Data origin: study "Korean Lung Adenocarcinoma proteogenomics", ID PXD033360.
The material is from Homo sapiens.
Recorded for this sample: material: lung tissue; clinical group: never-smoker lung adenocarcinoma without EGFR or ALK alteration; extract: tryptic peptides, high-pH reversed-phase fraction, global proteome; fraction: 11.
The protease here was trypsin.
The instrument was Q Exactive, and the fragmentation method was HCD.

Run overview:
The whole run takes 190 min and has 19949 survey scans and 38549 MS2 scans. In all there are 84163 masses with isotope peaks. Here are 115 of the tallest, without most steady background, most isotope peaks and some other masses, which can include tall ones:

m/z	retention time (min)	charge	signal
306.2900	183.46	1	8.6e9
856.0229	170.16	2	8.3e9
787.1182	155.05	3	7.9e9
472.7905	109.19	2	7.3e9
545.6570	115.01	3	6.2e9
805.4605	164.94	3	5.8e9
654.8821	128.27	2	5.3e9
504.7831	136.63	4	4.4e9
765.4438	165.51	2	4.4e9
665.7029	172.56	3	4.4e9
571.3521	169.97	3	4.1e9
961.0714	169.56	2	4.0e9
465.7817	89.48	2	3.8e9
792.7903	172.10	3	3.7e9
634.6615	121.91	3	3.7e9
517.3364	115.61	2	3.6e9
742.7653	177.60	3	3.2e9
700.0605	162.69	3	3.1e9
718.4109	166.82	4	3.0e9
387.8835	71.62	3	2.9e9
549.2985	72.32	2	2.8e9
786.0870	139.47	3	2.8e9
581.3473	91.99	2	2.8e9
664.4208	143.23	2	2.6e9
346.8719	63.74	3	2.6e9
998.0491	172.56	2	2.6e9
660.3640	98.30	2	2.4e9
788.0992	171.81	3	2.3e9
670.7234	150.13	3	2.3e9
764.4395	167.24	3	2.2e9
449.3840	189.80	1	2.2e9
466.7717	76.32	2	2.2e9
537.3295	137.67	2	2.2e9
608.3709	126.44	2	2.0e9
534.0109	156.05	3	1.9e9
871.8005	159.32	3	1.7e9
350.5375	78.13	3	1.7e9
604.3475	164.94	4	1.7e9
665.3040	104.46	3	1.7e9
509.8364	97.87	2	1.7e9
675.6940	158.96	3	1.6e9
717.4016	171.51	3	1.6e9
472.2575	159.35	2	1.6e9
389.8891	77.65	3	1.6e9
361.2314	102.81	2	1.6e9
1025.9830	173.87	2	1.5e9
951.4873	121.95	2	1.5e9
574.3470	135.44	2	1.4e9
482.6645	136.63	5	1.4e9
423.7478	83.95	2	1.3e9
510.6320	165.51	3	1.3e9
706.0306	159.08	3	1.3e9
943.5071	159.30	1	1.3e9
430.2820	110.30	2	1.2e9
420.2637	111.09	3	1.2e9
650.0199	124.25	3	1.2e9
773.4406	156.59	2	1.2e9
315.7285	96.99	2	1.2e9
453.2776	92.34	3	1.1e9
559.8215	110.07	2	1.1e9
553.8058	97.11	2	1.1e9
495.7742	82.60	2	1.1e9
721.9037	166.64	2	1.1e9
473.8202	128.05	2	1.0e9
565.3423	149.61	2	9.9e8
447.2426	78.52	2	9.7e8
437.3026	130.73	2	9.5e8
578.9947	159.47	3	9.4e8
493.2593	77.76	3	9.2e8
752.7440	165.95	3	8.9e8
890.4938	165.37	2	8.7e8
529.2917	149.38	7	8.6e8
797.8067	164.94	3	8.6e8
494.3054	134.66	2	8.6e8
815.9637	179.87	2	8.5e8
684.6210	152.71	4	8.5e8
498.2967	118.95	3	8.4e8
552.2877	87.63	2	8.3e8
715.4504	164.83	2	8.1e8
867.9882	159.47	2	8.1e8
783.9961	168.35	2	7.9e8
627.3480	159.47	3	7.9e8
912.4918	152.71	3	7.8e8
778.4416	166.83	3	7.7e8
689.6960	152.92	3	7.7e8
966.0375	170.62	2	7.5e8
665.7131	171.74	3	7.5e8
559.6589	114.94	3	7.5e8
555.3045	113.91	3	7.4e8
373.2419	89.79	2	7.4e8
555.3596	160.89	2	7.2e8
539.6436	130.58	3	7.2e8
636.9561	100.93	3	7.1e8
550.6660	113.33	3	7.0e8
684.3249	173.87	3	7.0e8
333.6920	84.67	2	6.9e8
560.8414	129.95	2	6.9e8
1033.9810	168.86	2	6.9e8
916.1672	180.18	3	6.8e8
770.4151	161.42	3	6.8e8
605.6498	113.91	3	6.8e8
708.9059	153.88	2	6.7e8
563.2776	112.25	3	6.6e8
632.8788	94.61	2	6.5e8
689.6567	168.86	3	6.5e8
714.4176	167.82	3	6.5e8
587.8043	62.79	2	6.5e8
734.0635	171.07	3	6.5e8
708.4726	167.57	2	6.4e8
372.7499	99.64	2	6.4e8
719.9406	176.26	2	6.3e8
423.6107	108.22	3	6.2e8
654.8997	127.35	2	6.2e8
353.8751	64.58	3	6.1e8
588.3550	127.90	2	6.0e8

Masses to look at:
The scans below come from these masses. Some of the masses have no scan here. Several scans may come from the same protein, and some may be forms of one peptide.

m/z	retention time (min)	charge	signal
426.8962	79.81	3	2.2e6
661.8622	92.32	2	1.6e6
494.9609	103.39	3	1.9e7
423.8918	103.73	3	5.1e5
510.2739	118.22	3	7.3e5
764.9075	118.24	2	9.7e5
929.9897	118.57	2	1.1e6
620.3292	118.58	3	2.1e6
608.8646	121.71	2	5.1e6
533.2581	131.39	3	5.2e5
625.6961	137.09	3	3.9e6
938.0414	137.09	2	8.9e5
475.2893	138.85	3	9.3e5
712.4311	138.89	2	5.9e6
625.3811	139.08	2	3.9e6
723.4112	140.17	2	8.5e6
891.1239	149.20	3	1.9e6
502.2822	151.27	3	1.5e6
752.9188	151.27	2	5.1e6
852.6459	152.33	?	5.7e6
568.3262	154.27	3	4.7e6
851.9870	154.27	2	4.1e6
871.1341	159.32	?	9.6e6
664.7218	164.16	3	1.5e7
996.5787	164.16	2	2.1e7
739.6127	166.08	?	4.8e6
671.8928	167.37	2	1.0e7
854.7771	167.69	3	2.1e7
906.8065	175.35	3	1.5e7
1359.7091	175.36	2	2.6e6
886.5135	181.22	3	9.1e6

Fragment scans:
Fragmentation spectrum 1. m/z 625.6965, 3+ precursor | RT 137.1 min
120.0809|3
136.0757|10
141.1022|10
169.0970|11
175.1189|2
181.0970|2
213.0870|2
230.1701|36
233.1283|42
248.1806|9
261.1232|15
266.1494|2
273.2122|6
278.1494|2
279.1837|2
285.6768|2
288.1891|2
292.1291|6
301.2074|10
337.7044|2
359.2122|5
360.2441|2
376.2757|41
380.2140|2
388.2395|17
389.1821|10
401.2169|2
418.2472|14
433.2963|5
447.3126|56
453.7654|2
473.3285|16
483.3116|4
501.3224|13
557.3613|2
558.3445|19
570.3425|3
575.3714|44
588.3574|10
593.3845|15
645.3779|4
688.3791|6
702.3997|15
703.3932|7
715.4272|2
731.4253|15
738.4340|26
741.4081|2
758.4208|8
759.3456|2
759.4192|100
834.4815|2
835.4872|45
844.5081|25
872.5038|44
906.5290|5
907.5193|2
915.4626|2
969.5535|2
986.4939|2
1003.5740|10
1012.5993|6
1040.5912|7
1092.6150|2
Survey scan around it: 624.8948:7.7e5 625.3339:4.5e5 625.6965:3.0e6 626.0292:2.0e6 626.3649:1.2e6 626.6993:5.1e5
Matches:
1. (+229.16)-ASISGGGLPAPYQAK(+229.16), very strong
What each peak is:
ion	m/z
y1	376.2757
y2	447.3126
y3	575.3714
y3^2+	288.1891
y4	738.4340
y5	835.4872
y5^2+	418.2472
y6	906.5290
y6^2+	453.7654
y7	1003.5740
b1	301.2074
b2	388.2395
b3	501.3224
b4	588.3574
b5	645.3779
b6	702.3997
b7	759.4192
b8	872.5038
b9	969.5535
b10	1040.5912
y3-18	557.3613
y3-17	558.3445
b3-18	483.3116
b4-18	570.3425
b7-18	741.4081
a1	273.2122
a2	360.2441
a3	473.3285
a7	731.4253
a8	844.5081
a10	1012.5993
internal PA-28	141.1022
internal PA	169.0970
internal PY-28	233.1283
internal PY	261.1232
internal PAP	266.1494
internal YQ	292.1291
internal PYQ	389.1821
immonium Y	136.0757
cleaved tag	230.1701

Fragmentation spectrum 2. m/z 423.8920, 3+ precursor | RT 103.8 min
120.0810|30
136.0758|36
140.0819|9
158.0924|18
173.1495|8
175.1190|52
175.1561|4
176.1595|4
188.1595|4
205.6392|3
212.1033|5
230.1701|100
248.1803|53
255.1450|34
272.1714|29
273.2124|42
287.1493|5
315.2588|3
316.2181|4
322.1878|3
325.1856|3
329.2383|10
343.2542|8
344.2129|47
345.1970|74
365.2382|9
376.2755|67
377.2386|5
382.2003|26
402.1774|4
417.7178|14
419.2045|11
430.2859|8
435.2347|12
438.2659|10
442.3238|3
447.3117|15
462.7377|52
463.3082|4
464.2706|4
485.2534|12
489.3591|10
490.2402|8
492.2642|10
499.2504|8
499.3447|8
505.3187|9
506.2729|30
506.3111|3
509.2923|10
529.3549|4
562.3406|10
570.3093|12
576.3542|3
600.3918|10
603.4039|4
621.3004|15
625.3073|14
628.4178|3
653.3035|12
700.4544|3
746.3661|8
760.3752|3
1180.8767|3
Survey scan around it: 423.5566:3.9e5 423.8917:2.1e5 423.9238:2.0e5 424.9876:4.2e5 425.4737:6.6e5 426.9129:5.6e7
Matches:
1. (+229.16)-DFRDAYPR as its M+1 isotope, very strong
What each peak is:
ion	m/z
y1	175.1190
y2	272.1714
y3	435.2347
y4	506.2729
y5	621.3004
y7^2+	462.7377
b1	345.1970
b2	492.2642
b4^2+	382.2003
b5^2+	417.7178
b6^2+	499.2504
y1-17	158.0924
y2-17	255.1450
y6-17	760.3752
b4-17	746.3661
b6-18^2+	490.2402
a2	464.2706
internal FRD	419.2045
immonium F	120.0810
immonium Y	136.0758
cleaved tag	230.1701

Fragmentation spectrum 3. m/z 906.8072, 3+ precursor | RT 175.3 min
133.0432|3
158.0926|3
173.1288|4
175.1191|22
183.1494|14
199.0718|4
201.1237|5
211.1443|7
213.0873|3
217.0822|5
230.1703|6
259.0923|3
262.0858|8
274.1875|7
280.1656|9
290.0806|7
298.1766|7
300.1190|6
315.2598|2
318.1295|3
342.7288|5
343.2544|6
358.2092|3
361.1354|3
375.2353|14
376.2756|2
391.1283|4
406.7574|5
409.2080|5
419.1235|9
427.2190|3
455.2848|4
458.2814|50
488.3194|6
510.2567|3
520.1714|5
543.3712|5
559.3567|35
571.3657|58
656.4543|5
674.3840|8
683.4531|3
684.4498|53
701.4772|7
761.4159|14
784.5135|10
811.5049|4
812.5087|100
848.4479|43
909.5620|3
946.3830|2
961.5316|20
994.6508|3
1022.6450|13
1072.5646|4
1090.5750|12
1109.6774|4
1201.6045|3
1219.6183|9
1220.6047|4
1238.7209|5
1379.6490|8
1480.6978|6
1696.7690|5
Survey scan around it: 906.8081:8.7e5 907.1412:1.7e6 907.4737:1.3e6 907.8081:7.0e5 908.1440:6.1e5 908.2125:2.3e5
Matches:
1. (+229.16)-LDIIQPLSETC(+57.02)EEISSDALTVR, very strong
What each peak is:
ion	m/z
y1	175.1191
y2	274.1875
y3	375.2353
y4	488.3194
y5	559.3567
y6	674.3840
y7	761.4159
y8	848.4479
y9	961.5316
y10	1090.5750
y11	1219.6183
y12	1379.6490
y13	1480.6978
y15	1696.7690
b1	343.2544
b2	458.2814
b3	571.3657
b4	684.4498
b5	812.5087
b6	909.5620
b7	1022.6450
b8	1109.6774
b9	1238.7209
y1-17	158.0926
y3-17	358.2092
y10-18	1072.5646
y11-18	1201.6045
a1	315.2598
a3	543.3712
a4	656.4543
a5	784.5135
a7	994.6508
internal LS-28	173.1288
internal PL-28	183.1494
internal SE-18	199.0718
internal LS	201.1237
internal PL	211.1443
internal SE	217.0822
internal EE	259.0923
internal TC(+57.02)	262.0858
internal PLS-18	280.1656
internal C(+57.02)E	290.0806
internal PLS	298.1766
internal SET-18	300.1190
internal SET	318.1295
internal SSDA	361.1354
internal ETC(+57.02)	391.1283
internal C(+57.02)EE	419.1235
internal PLSE	427.2190
internal ETC(+57.02)E	520.1714
immonium C(cam)	133.0432
cleaved tag	230.1703

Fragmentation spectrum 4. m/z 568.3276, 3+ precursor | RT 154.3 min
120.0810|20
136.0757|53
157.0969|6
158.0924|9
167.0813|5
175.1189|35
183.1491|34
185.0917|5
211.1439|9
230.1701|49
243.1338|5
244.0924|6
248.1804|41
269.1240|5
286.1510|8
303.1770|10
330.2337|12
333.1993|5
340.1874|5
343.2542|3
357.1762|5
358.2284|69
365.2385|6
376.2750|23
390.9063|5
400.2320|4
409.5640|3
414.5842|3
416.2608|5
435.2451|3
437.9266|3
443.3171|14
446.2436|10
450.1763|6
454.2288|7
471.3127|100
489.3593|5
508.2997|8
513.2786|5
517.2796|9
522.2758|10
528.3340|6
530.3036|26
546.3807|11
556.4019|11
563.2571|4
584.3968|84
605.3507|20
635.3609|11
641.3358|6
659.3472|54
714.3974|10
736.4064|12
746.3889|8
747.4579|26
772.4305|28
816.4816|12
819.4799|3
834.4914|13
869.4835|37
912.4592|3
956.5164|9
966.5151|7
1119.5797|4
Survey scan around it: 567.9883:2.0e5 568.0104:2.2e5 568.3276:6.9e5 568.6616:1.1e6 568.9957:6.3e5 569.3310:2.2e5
Matches:
1. (+229.16)-QLLYSPIENIQR, very strong
What each peak is:
ion	m/z
y1	175.1189
y2	303.1770
y3	416.2608
y4	530.3036
y5	659.3472
y6	772.4305
y7	869.4835
y7^2+	435.2451
y8	956.5164
y9	1119.5797
b1	358.2284
b2	471.3127
b3	584.3968
b4	747.4579
b5	834.4914
y1-17	158.0924
y2-17	286.1510
y4-17	513.2786
y5-18	641.3358
b5-18	816.4816
a1	330.2337
a2	443.3171
a3	556.4019
internal SP-28	157.0969
internal SP-18	167.0813
internal PI-28	183.1491
internal SP	185.0917
internal PI	211.1439
internal IE	243.1338
internal EN	244.0924
internal PIE	340.1874
internal IEN	357.1762
internal PIEN	454.2288
immonium Y	136.0757
cleaved tag	230.1701

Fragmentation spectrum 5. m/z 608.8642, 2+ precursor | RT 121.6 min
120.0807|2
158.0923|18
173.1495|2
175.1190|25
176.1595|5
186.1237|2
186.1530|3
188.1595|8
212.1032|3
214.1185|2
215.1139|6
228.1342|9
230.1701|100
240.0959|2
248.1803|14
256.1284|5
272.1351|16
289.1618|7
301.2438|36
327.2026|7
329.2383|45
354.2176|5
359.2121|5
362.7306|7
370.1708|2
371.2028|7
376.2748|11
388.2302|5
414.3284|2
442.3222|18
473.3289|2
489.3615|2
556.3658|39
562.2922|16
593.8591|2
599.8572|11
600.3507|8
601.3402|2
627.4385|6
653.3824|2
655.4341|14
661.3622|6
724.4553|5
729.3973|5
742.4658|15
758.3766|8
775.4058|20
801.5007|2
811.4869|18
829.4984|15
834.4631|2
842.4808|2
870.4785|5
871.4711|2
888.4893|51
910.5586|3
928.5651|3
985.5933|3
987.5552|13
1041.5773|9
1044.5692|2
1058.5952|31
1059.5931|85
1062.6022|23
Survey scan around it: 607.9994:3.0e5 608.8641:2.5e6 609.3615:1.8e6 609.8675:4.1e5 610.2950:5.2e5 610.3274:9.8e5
Matches:
1. (+229.16)-VINVSSVGGR, very strong
What each peak is:
ion	m/z
y1	175.1190
y3	289.1618
y4	388.2302
y6	562.2922
y7	661.3622
y8	775.4058
y9	888.4893
b1	329.2383
b2	442.3222
b3	556.3658
b4	655.4341
b5	742.4658
b6	829.4984
b7	928.5651
b8	985.5933
y1-17	158.0923
y2-17	215.1139
y3-17	272.1351
y4-17	371.2028
y8-17	758.3766
y9-18	870.4785
y9-17	871.4711
b5-18	724.4553
b6-18	811.4869
b7-18	910.5586
a1	301.2438
a2	414.3284
a4	627.4385
a6	801.5007
precursor-18^2+	599.8572
precursor-17^2+	600.3507
internal NV-28	186.1237
internal NV	214.1185
internal IN	228.1342
internal INV	327.2026
cleaved tag	230.1701

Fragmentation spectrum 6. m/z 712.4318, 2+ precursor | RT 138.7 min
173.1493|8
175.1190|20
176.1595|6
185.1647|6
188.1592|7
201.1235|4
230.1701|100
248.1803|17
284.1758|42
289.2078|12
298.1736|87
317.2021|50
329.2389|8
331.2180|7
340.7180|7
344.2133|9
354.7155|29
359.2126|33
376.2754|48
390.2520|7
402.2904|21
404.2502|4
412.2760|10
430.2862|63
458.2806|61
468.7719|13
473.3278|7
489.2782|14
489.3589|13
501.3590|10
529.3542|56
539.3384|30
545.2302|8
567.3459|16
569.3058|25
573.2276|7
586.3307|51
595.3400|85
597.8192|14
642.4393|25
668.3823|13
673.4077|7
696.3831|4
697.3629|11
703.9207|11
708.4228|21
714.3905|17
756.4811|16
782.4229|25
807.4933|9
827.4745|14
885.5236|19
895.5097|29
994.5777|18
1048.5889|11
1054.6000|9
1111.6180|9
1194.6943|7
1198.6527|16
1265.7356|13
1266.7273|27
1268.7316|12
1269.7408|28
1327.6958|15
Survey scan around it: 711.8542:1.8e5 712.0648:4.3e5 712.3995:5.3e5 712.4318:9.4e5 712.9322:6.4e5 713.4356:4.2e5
Matches:
1. (+229.16)-SIVLNEYK(+229.16), very strong
What each peak is:
ion	m/z
y1	376.2754
y2	539.3384
y3	668.3823
y4	782.4229
y5	895.5097
y6	994.5777
b1	317.2021
b2	430.2862
b3	529.3542
b4	642.4393
b5	756.4811
b6	885.5236
b7	1048.5889
y6-17^2+	489.2782
b2-18	412.2760
a1	289.2078
a2	402.2904
a3	501.3590
precursor-17^2+	703.9207
cleaved tag	230.1701

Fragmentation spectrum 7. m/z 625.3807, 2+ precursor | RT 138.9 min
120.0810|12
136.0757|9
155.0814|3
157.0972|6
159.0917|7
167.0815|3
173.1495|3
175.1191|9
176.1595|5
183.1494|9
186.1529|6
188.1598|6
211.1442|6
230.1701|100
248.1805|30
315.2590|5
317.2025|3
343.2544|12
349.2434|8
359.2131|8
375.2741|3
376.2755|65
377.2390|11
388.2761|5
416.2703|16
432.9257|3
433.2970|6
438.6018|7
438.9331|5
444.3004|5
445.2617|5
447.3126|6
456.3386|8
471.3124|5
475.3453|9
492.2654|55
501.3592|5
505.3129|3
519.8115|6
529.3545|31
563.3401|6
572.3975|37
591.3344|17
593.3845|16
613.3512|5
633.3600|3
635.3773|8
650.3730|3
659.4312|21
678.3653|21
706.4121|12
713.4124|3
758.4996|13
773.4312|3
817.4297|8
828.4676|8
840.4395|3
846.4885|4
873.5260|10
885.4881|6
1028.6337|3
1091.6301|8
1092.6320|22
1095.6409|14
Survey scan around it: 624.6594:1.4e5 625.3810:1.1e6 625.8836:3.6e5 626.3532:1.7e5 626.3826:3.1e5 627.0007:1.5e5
Matches:
1. (+229.16)-FDVSPVK(+229.16), very strong
What each peak is:
ion	m/z
y1	376.2755
y2	475.3453
y3	572.3975
y4	659.4312
y5	758.4996
y6	873.5260
b1	377.2390
b2	492.2654
b3	591.3344
b4	678.3653
a1	349.2434
a3	563.3401
a4	650.3730
immonium F	120.0810
cleaved tag	230.1701

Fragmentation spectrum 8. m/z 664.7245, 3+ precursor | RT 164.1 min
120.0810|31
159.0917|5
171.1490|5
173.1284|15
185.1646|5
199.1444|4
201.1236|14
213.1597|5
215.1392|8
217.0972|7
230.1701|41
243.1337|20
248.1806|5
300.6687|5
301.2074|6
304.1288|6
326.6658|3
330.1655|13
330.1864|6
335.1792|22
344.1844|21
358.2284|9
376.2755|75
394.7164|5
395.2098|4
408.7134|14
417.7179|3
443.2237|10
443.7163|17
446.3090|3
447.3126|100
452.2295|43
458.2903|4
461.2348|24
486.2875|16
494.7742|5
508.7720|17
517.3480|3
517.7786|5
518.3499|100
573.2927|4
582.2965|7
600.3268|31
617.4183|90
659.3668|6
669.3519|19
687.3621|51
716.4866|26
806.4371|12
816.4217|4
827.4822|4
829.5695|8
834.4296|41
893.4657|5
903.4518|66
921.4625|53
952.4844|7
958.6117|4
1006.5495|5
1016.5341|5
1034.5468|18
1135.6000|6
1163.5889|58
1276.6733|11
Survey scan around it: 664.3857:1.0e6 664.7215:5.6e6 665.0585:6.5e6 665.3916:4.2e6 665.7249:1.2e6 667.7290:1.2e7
Matches:
1. (+229.16)-AGQNSFSLELVVAAK(+229.16), very strong
What each peak is:
ion	m/z
y1	376.2755
y2	447.3126
y3	518.3499
y4	617.4183
y5	716.4866
y6	829.5695
y7	958.6117
b1	301.2074
b2	358.2284
b3	486.2875
b4	600.3268
b5	687.3621
b6	834.4296
b7	921.4625
b8	1034.5468
b9	1163.5889
b10	1276.6733
b5-18	669.3519
b6-18	816.4217
b7-18	903.4518
b8-18	1016.5341
a3	458.2903
a5	659.3668
a6	806.4371
a7	893.4657
a8	1006.5495
a9	1135.6000
internal VV-28	171.1490
internal SL-28	173.1284
internal LV-28	185.1646
internal VV	199.1444
internal SL	201.1236
internal LV	213.1597
internal LE-28	215.1392
internal LE	243.1337
internal SLE	330.1655
immonium F	120.0810
cleaved tag	230.1701

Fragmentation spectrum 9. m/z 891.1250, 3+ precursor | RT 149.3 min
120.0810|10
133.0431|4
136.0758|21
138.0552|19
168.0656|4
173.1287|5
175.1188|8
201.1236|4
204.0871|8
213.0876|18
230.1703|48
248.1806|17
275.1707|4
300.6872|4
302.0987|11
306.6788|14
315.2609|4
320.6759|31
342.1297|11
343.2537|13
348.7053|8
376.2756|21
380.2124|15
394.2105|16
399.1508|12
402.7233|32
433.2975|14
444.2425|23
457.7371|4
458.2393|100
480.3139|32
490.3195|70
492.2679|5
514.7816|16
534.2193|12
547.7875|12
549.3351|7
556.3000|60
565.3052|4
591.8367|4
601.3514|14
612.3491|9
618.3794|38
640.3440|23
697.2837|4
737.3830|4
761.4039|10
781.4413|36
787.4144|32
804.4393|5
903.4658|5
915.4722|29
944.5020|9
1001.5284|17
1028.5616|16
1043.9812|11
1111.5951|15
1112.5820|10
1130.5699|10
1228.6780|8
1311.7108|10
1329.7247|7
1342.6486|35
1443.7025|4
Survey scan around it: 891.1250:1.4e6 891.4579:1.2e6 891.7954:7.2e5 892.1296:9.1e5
Matches:
1. (+229.16)-LHC(+57.02)FQLTVTPDEGYYQGGK(+229.16), very strong
What each peak is:
ion	m/z
y1	376.2756
y2	433.2975
y3	490.3195
y4	618.3794
y5	781.4413
y6	944.5020
y7	1001.5284
y8	1130.5699
y10	1342.6486
y11	1443.7025
b1	343.2537
b2	480.3139
b3	640.3440
b3^2+	320.6759
b4	787.4144
b4^2+	394.2105
b5	915.4722
b5^2+	458.2393
b6	1028.5616
b6^2+	514.7816
b7^2+	565.3052
b8	1228.6780
b9	1329.7247
y4-17	601.3514
b7-18	1111.5951
b7-17	1112.5820
b7-18^2+	556.3000
b9-18	1311.7108
a1	315.2609
a3	612.3491
internal TV-28	173.1287
internal TV	201.1236
internal PD	213.0876
internal DEG	302.0987
internal PDE	342.1297
internal PDEG	399.1508
immonium F	120.0810
immonium C(cam)	133.0431
immonium Y	136.0758
cleaved tag	230.1703

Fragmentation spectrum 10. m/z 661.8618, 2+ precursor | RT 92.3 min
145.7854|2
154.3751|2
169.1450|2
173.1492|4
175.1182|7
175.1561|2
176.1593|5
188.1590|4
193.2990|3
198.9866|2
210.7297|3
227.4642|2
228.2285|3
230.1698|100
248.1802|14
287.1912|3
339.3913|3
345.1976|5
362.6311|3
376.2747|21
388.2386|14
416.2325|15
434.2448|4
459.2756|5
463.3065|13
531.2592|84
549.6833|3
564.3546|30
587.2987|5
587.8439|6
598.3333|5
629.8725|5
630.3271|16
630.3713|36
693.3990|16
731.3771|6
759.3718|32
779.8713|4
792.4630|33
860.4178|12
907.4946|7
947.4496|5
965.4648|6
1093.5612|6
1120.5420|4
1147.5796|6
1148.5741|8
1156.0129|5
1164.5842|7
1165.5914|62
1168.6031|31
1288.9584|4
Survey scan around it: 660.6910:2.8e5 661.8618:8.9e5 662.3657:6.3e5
Matches:
1. (+229.16)-GEDVETSK(+229.16), very strong
What each peak is:
ion	m/z
y1	376.2747
y2	463.3065
y3	564.3546
y4	693.3990
y5	792.4630
y6	907.4946
b1	287.1912
b2	416.2325
b3	531.2592
b4	630.3271
b5	759.3718
b6	860.4178
b7	947.4496
a2	388.2386
a5	731.3771
cleaved tag	230.1698

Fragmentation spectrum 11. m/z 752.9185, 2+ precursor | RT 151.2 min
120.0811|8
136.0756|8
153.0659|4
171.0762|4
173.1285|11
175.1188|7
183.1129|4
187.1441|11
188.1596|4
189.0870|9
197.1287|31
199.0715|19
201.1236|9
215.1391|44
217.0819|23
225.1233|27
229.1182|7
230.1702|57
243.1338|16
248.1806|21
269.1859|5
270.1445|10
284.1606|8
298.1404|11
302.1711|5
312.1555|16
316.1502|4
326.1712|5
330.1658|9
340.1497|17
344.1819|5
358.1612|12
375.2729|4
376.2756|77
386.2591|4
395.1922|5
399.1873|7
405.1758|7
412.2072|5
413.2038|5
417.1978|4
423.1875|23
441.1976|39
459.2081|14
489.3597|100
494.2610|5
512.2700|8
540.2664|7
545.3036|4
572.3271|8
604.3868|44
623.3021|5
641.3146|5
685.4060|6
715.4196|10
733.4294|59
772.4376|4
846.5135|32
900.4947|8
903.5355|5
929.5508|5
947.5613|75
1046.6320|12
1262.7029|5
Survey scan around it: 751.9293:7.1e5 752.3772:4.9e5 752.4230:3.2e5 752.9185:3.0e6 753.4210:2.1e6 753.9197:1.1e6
Matches:
1. ELDTVTLEDIK(+229.16), very strong
What each peak is:
ion	m/z
y1	376.2756
y2	489.3597
y3	604.3868
y4	733.4294
y5	846.5135
y6	947.5613
y7	1046.6320
y9	1262.7029
b2	243.1338
b3	358.1612
b4	459.2081
y4-18	715.4196
y6-18	929.5508
b2-18	225.1233
b3-18	340.1497
b4-18	441.1976
b5-18	540.2664
b6-18	641.3146
a2	215.1391
a3	330.1658
internal TV-28	173.1285
internal TV-18	183.1129
internal DT-28	189.0870
internal DT-18	199.0715
internal TV	201.1236
internal DT	217.0819
internal LD	229.1182
internal TVT-18	284.1606
internal DTV-18	298.1404
internal TVT	302.1711
internal DTV	316.1502
internal TLE-18	326.1712
internal TLE	344.1819
internal DTVT	417.1978
cleaved tag	230.1702

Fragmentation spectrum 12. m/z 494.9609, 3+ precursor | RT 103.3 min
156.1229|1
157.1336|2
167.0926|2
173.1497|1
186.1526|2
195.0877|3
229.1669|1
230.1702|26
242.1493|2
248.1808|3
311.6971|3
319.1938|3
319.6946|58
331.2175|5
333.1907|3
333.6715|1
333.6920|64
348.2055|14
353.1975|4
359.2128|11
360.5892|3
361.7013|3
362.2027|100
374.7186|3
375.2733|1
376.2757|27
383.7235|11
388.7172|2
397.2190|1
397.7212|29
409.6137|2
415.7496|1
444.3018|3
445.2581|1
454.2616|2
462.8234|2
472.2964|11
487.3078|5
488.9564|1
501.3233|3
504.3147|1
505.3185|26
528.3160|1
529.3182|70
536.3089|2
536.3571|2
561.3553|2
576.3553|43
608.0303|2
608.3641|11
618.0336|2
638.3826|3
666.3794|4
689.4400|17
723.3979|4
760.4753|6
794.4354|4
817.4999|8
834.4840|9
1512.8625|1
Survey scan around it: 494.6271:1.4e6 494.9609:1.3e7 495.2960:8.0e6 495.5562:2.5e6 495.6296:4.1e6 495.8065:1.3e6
Matches:
1. (+229.16)-ELGHGALAEK(+229.16), very strong
What each peak is:
ion	m/z
y1	376.2757
y2	505.3185
y3	576.3553
y4	689.4400
y5	760.4753
y6	817.4999
b1	359.2128
b2	472.2964
b3	529.3182
b4	666.3794
b4^2+	333.6920
b5	723.3979
b5^2+	362.2027
b6	794.4354
b6^2+	397.7212
b7^2+	454.2616
y2-18	487.3078
b5-18^2+	353.1975
b6-18^2+	388.7172
b7-18^2+	445.2581
a1	331.2175
a2	444.3018
a3	501.3233
a4	638.3826
precursor-18^3+	488.9564
internal GH-28	167.0926
internal GH	195.0877
internal GAL	242.1493
cleaved tag	230.1702

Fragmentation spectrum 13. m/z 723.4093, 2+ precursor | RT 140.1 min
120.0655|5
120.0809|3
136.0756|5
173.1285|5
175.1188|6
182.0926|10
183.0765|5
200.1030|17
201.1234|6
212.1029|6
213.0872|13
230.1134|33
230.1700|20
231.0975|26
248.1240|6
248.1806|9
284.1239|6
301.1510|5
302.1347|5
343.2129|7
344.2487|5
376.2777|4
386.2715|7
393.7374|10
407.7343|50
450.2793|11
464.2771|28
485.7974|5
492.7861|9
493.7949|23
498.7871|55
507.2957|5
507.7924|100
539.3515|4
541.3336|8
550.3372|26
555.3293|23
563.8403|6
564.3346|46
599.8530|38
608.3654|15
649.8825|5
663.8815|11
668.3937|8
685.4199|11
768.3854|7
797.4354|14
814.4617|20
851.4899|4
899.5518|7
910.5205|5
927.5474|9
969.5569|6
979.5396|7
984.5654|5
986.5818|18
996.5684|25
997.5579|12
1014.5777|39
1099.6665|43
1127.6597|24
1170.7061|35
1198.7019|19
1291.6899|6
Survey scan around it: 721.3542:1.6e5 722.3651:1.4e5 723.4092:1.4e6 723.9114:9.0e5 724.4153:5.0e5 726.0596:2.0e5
Matches:
1. (+229.16)-RGLEELSLAQT, very strong
What each peak is:
ion	m/z
y1	120.0655
y2	248.1240
b1	386.2715
b4	685.4199
b5	814.4617
b5^2+	407.7343
b6	927.5474
b6^2+	464.2771
b7	1014.5777
b7^2+	507.7924
b8	1127.6597
b8^2+	564.3346
b9	1198.7019
b9^2+	599.8530
b10^2+	663.8815
y2-18	230.1134
y2-17	231.0975
y3-18	301.1510
y3-17	302.1347
b3-17	539.3515
b4-17	668.3937
b5-17	797.4354
b6-17	910.5205
b7-18	996.5684
b7-17	997.5579
b7-18^2+	498.7871
b8-18^2+	555.3293
a6	899.5518
a7	986.5818
a8	1099.6665
a9	1170.7061
internal LS-28	173.1285
internal AQ	200.1030
internal LS	201.1234
cleaved tag	230.1700

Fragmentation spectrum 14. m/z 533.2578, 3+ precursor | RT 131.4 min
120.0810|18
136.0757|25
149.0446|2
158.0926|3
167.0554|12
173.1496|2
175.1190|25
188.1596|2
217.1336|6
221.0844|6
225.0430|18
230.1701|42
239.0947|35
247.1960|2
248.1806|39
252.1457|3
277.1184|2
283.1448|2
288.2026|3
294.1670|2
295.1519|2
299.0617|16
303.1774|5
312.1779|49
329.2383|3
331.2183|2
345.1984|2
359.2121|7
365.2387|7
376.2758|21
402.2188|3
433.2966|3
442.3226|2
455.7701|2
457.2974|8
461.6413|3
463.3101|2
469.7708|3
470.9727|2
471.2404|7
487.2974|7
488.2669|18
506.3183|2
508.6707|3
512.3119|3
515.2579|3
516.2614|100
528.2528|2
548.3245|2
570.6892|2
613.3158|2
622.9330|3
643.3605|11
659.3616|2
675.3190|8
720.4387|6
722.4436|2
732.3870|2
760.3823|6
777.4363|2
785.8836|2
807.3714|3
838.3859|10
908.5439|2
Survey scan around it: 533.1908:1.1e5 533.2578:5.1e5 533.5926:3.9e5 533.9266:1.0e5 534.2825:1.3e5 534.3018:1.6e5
Matches:
1. (+229.16)-DGNPFYFTDHR, very strong
What each peak is:
ion	m/z
y1	175.1190
y2	312.1779
y4	528.2528
y5	675.3190
y6	838.3859
b1	345.1984
b2	402.2188
b3	516.2614
b4	613.3158
b5	760.3823
y1-17	158.0926
y2-18	294.1670
y2-17	295.1519
a3	488.2669
a5	732.3870
immonium F	120.0810
immonium Y	136.0757
cleaved tag	230.1701

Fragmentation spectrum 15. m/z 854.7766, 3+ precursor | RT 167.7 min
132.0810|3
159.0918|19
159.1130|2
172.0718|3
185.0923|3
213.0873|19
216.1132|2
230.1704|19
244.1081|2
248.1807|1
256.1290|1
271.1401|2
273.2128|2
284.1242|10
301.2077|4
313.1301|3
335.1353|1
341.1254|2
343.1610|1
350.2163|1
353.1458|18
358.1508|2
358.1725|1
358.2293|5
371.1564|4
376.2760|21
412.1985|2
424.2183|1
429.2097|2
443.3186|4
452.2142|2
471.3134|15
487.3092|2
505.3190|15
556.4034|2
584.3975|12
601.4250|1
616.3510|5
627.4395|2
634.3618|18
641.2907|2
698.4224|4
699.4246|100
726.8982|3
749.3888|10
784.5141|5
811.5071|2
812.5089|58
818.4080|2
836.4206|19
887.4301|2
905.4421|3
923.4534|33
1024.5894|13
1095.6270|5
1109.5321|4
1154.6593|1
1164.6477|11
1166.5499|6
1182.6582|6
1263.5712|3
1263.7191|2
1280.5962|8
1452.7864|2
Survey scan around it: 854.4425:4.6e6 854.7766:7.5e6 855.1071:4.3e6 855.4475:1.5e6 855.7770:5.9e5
Matches:
1. (+229.16)-AGLLDLPDASVNGWSSDEEK(+229.16) as its M+1 isotope, very strong
What each peak is:
ion	m/z
y1	376.2760
y2	505.3190
y3	634.3618
y4	749.3888
y5	836.4206
y6	923.4534
y7	1109.5321
y8	1166.5499
y9	1280.5962
b1	301.2077
b2	358.2293
b3	471.3134
b4	584.3975
b5	699.4246
b6	812.5089
b8	1024.5894
b9	1095.6270
b10	1182.6582
b13	1452.7864
y2-18	487.3092
y3-18	616.3510
y5-18	818.4080
y6-18	905.4421
y9-17	1263.5712
b10-18	1164.6477
b11-18	1263.7191
a1	273.2128
a3	443.3186
a4	556.4034
a6	784.5141
a10	1154.6593
internal NG	172.0718
internal PD-28	185.0923
internal PD	213.0873
internal GW-28	216.1132
internal GW	244.1081
internal VNG	271.1401
internal PDA	284.1242
internal NGW	358.1508
internal SVNG	358.1725
internal PDAS	371.1564
immonium W	159.0918
cleaved tag	230.1704

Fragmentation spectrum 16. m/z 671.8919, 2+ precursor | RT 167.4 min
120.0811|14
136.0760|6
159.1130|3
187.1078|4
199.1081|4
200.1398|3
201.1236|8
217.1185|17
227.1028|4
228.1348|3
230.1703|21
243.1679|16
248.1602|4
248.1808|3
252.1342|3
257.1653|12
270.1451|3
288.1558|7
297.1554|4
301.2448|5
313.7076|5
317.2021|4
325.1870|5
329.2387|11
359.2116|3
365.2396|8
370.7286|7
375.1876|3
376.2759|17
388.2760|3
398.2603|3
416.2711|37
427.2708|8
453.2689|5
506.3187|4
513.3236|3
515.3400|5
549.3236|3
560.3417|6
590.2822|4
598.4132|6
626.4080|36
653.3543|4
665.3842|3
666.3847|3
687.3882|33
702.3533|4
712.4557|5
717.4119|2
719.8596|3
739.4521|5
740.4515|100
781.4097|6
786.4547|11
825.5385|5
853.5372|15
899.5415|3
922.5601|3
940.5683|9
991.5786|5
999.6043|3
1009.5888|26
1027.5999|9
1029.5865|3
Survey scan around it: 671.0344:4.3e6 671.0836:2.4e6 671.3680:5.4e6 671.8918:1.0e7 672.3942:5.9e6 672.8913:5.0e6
Matches:
1. (+229.16)-VSPLNLSSVTP, very strong
What each peak is:
ion	m/z
y2	217.1185
b1	329.2387
b2	416.2711
b3	513.3236
b4	626.4080
b5	740.4515
b6	853.5372
b7	940.5683
b8	1027.5999
y2-18	199.1081
b2-18	398.2603
b7-18	922.5601
b8-18	1009.5888
a1	301.2448
a2	388.2760
a4	598.4132
a5	712.4557
a6	825.5385
a8	999.6043
internal SV-28	159.1130
internal SV	187.1078
internal LN-28	200.1398
internal LS	201.1236
internal LN	228.1348
internal LSS-18	270.1451
internal LSS	288.1558
internal PLN	325.1870
internal SSVT	375.1876
cleaved tag	230.1703

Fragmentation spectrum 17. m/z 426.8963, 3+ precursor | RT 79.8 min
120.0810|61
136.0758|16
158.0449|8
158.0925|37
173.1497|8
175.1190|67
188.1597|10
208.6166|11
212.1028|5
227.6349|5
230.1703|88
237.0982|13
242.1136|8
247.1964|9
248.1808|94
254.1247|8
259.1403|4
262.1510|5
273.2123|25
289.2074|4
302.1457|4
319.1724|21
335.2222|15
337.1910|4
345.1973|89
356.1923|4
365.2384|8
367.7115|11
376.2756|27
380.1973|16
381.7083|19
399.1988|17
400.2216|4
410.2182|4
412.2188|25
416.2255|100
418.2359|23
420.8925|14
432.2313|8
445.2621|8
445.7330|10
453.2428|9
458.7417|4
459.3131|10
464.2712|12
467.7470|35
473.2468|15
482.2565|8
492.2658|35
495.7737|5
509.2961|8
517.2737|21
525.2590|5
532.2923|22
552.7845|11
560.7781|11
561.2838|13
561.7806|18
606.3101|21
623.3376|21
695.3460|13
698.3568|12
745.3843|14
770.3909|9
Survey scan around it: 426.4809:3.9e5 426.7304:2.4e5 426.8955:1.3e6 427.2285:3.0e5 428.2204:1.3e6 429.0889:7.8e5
Matches:
1. (+229.16)-DFNRTPGSR, very strong
What each peak is:
ion	m/z
y1	175.1190
y2	262.1510
y3	319.1724
y4	416.2255
y4^2+	208.6166
y5	517.2737
y5^2+	259.1403
y6^2+	337.1910
y8^2+	467.7470
b1	345.1973
b2	492.2658
b3	606.3101
b4^2+	381.7083
b5^2+	432.2313
b8^2+	552.7845
y1-17	158.0925
y3-17	302.1457
y4-17	399.1988
y7-17	770.3909
y8-18^2+	458.7417
b4-17	745.3843
a2	464.2712
precursor-18^3+	420.8925
internal PGS	242.1136
immonium F	120.0810
cleaved tag	230.1703

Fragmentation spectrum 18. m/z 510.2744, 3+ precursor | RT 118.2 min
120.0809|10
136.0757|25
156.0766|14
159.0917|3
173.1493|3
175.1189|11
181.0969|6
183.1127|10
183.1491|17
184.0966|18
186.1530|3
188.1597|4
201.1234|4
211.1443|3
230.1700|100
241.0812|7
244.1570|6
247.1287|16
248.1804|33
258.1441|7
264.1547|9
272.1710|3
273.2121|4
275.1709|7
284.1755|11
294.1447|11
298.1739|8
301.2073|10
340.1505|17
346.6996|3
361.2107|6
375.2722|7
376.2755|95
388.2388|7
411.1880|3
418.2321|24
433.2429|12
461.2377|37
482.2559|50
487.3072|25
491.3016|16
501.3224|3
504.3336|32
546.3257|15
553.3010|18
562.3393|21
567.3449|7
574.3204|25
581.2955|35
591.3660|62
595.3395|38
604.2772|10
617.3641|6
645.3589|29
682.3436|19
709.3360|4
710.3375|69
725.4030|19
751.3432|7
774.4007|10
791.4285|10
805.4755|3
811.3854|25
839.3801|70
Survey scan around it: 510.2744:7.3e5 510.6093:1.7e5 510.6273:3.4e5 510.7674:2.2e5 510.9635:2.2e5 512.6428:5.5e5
Matches:
1. (+229.16)-MGYEEVSQK(+229.16), very strong
What each peak is:
ion	m/z
y1	376.2755
y2	504.3336
y3	591.3660
b1	361.2107
b2	418.2321
b3	581.2955
b4	710.3375
b5	839.3801
y2-17	487.3072
y2-17^2+	244.1570
a3	553.3010
a4	682.3436
a5	811.3854
immonium Y	136.0757
cleaved tag	230.1700

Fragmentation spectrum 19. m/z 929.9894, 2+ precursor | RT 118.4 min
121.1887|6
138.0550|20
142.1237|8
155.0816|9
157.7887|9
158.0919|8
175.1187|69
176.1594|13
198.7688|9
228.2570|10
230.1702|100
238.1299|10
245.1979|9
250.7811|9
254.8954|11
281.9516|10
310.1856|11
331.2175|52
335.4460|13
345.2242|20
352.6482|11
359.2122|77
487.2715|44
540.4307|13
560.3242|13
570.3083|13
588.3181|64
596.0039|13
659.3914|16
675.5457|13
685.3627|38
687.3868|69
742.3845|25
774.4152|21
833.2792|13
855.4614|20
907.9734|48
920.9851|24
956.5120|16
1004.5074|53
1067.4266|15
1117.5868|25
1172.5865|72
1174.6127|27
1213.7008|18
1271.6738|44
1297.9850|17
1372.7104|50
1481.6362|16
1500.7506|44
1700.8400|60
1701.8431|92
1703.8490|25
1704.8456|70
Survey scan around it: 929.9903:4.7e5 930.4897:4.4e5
Matches:
1. (+229.16)-EQTVSETLGPGGEAVR, very strong
What each peak is:
ion	m/z
y1	175.1187
y3	345.2242
y7	685.3627
y8	742.3845
y9	855.4614
y10	956.5120
y12	1172.5865
y14	1372.7104
y15	1500.7506
b1	359.2122
b2	487.2715
b3	588.3181
b4	687.3868
b5	774.4152
b7	1004.5074
b8	1117.5868
b9	1174.6127
b10	1271.6738
y1-17	158.0919
b3-18	570.3083
a1	331.2175
a3	560.3242
a4	659.3914
precursor-18^2+	920.9851
internal GP	155.0816
cleaved tag	230.1702

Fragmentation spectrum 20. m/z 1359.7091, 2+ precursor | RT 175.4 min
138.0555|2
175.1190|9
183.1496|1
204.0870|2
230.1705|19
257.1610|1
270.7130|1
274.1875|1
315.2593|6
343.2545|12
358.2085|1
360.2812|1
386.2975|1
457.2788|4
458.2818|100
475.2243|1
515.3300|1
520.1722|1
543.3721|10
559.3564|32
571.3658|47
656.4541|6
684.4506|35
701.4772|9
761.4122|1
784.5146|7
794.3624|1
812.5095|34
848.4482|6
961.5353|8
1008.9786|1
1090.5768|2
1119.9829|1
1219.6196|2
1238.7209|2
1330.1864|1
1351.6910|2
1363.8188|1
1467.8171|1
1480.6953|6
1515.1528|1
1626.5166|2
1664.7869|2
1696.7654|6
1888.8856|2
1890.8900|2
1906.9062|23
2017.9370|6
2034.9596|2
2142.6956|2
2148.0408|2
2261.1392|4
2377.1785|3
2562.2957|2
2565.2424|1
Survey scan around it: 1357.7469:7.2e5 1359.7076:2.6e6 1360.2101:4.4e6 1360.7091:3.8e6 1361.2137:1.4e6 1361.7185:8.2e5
Same neutral mass as scan 3, at another charge and at about the same time. The peaks in common include that scan's y5, y7, y8, y9, y10, y11, y13 and y15.
Matches:
1. (+229.16)-LDIIQPLSETC(+57.02)EEISSDALTVR, very strong
What each peak is:
ion	m/z
y1	175.1190
y2	274.1875
y5	559.3564
y7	761.4122
y8	848.4482
y9	961.5353
y10	1090.5768
y11	1219.6196
y13	1480.6953
y15	1696.7654
y17	1906.9062
y18	2034.9596
y19	2148.0408
y20	2261.1392
b1	343.2545
b2	458.2818
b3	571.3658
b4	684.4506
b5	812.5095
b9	1238.7209
y2-17	257.1610
y3-17	358.2085
y17-18	1888.8856
y18-17	2017.9370
y18-18^2+	1008.9786
a1	315.2593
a3	543.3721
a4	656.4541
a5	784.5146
internal ETC(+57.02)E	520.1722
cleaved tag	230.1705

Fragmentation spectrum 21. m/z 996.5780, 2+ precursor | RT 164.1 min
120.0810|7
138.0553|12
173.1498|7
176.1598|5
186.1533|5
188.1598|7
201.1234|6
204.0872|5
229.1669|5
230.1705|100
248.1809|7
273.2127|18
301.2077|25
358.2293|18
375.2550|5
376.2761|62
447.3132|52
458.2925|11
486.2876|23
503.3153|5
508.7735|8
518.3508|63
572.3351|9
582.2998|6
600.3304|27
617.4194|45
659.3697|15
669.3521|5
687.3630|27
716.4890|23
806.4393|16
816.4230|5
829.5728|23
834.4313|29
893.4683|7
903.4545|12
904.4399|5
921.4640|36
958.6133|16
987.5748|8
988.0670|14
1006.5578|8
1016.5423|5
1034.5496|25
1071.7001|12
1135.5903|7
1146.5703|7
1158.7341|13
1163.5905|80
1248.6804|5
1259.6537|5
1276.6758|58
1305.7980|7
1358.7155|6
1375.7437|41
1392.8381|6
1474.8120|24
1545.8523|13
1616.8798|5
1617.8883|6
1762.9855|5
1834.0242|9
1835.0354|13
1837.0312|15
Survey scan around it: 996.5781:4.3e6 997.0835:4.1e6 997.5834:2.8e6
The same neutral mass as scan 8, at another charge and at about the same time. The peaks in common include that scan's b10, y1, y2, y3, y4, y5, y6 and y7.
Matches:
1. (+229.16)-AGQNSFSLELVVAAK(+229.16), very strong
What each peak is:
ion	m/z
y1	376.2761
y2	447.3132
y3	518.3508
y4	617.4194
y5	716.4890
y6	829.5728
y7	958.6133
y8	1071.7001
y9	1158.7341
y10	1305.7980
y11	1392.8381
b1	301.2077
b2	358.2293
b3	486.2876
b4	600.3304
b5	687.3630
b6	834.4313
b7	921.4640
b8	1034.5496
b9	1163.5905
b10	1276.6758
b11	1375.7437
b12	1474.8120
b13	1545.8523
b14	1616.8798
b5-18	669.3521
b6-18	816.4230
b7-18	903.4545
b7-17	904.4399
b8-18	1016.5423
b9-17	1146.5703
b10-17	1259.6537
b11-17	1358.7155
a1	273.2127
a3	458.2925
a4	572.3351
a5	659.3697
a6	806.4393
a7	893.4683
a8	1006.5578
a9	1135.5903
a10	1248.6804
precursor-18^2+	987.5748
precursor-17^2+	988.0670
internal SL	201.1234
immonium F	120.0810
cleaved tag	230.1705
b14 isotope	1617.8883

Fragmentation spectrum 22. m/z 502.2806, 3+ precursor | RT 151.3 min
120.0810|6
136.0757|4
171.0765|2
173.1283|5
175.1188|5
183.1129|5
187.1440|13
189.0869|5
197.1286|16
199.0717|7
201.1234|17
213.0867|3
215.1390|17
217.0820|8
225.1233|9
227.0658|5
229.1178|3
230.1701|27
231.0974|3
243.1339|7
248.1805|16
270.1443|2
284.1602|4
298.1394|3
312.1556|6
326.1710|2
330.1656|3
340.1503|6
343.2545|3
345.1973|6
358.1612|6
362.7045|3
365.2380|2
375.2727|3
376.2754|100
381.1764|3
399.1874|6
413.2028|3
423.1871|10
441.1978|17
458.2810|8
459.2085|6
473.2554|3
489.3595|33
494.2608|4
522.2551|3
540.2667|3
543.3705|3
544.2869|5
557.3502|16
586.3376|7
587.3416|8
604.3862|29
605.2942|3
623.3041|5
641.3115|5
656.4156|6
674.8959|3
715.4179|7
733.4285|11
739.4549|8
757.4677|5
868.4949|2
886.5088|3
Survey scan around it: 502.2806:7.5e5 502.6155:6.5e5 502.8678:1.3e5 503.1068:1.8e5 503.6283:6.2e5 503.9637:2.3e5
Same neutral mass as scan 11, at another charge and at about the same time. Recurring here: scan 11's b2, b3, b4, y1, y2, y3 and y4.
Matches:
1. ELDTVTLEDIK(+229.16), very strong
What each peak is:
ion	m/z
y1	376.2754
y2	489.3595
y3	604.3862
y4	733.4285
b2	243.1339
b3	358.1612
b4	459.2085
y4-18	715.4179
b2-18	225.1233
b3-18	340.1503
b4-18	441.1978
b5-18	540.2667
b6-18	641.3115
a2	215.1390
a3	330.1656
internal TV-28	173.1283
internal TV-18	183.1129
internal DT-28	189.0869
internal DT-18	199.0717
internal TV	201.1234
internal DT	217.0820
internal LD	229.1178
cleaved tag	230.1701

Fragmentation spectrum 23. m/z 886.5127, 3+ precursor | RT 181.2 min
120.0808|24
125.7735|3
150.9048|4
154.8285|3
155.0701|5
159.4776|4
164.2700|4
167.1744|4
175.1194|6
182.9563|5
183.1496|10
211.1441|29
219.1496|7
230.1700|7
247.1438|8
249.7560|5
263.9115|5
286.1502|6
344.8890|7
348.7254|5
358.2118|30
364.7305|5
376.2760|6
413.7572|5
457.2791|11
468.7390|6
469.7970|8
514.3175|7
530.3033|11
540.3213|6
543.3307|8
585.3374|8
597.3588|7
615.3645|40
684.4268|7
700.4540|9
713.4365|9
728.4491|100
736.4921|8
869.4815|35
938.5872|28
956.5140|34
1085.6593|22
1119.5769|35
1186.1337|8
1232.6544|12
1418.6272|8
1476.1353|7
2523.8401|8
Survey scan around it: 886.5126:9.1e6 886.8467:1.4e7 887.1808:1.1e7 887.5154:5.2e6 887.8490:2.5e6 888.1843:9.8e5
Against scan 4, the neutral mass is about 954.56 Da heavier. Recurring here: scan 4's y1, y4, y7, y8 and y9.
Matches:
1. (+229.16)-GLNTIPLFVQLLYSPIENIQR, very strong
What each peak is:
ion	m/z
y1	175.1194
y4	530.3033
y7	869.4815
y8	956.5140
y9	1119.5769
y10	1232.6544
b3	514.3175
b4	615.3645
b5	728.4491
b7	938.5872
b8	1085.6593
y2-17	286.1502
b4-18	597.3588
a5	700.4540
internal IP-28	183.1496
internal IP	211.1441
internal FV-28	219.1496
internal FV	247.1438
internal PLF	358.2118
internal PLFV	457.2791
internal PLFVQ	585.3374
immonium F	120.0808
cleaved tag	230.1700

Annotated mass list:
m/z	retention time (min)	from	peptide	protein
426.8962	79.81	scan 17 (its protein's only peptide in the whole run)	(+229.16)-DFNRTPGSR	PUM2 (rests on one peptide)
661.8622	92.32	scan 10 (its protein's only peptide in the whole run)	(+229.16)-GEDVETSK(+229.16)	EDF1 (rests on one peptide)
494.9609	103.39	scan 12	(+229.16)-ELGHGALAEK(+229.16)	PNPT1
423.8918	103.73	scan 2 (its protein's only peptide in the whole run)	(+229.16)-DFRDAYPR as its M+1 isotope	CLCN7 (rests on one peptide)
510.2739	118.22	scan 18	(+229.16)-MGYEEVSQK(+229.16)	OTULIN
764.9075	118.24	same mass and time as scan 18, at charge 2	(+229.16)-MGYEEVSQK(+229.16)	OTULIN
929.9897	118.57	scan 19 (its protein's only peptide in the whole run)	(+229.16)-EQTVSETLGPGGEAVR	FAM83H (rests on one peptide)
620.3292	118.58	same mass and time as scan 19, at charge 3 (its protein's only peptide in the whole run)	(+229.16)-EQTVSETLGPGGEAVR	FAM83H (rests on one peptide)
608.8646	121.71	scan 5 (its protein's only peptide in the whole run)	(+229.16)-VINVSSVGGR	DHRS9 (rests on one peptide)
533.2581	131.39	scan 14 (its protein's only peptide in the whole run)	(+229.16)-DGNPFYFTDHR	CHL1 (rests on one peptide)
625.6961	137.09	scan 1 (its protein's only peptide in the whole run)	(+229.16)-ASISGGGLPAPYQAK(+229.16)	CA4 (rests on one peptide)
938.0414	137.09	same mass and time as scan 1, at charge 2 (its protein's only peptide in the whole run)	(+229.16)-ASISGGGLPAPYQAK(+229.16)	CA4 (rests on one peptide)
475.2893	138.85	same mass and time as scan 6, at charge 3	(+229.16)-SIVLNEYK(+229.16)	PNPT1
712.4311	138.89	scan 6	(+229.16)-SIVLNEYK(+229.16)	PNPT1
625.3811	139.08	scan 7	(+229.16)-FDVSPVK(+229.16)	VPS41
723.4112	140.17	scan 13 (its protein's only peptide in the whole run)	(+229.16)-RGLEELSLAQT	CLCN7 (rests on one peptide)
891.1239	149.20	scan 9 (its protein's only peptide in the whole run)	(+229.16)-LHC(+57.02)FQLTVTPDEGYYQGGK(+229.16)	UBE2F (rests on one peptide)
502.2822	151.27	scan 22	ELDTVTLEDIK(+229.16)	PSMD3
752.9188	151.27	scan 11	ELDTVTLEDIK(+229.16)	PSMD3
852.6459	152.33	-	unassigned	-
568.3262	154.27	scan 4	(+229.16)-QLLYSPIENIQR	CTNNB1
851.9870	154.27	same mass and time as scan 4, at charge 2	(+229.16)-QLLYSPIENIQR	CTNNB1
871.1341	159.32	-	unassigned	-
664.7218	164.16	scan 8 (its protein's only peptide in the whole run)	(+229.16)-AGQNSFSLELVVAAK(+229.16)	PALLD (rests on one peptide)
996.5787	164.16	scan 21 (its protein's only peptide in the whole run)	(+229.16)-AGQNSFSLELVVAAK(+229.16)	PALLD (rests on one peptide)
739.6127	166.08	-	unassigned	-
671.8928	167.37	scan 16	(+229.16)-VSPLNLSSVTP	CDC23
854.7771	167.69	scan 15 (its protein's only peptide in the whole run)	(+229.16)-AGLLDLPDASVNGWSSDEEK(+229.16) as its M+1 isotope	TCIRG1 (rests on one peptide)
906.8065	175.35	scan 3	(+229.16)-LDIIQPLSETC(+57.02)EEISSDALTVR	VPS41
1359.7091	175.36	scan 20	(+229.16)-LDIIQPLSETC(+57.02)EEISSDALTVR	VPS41
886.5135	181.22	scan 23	(+229.16)-GLNTIPLFVQLLYSPIENIQR	CTNNB1

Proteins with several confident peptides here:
- Scans 2 and 13: 2 peptides of H(+)/Cl(-) exchange transporter 7 (CLCN7, P51798). These scans cover residues 710-717 and 795-805 of its 805 residues.
- Scans 3, 7 and 20: 2 peptides of Vacuolar protein sorting-associated protein 41 homolog (VPS41, P49754). These scans cover residues 80-86 and 304-325 of its 854 residues.
- Scans 4 and 23: 2 peptides of Catenin beta-1 (CTNNB1, P35222). These scans cover residues 592-612 of its 781 residues.
- Scans 6 and 12: 2 peptides of Polyribonucleotide nucleotidyltransferase 1, mitochondrial (PNPT1, Q8TCS8). These scans cover residues 350-357 and 447-456 of its 783 residues.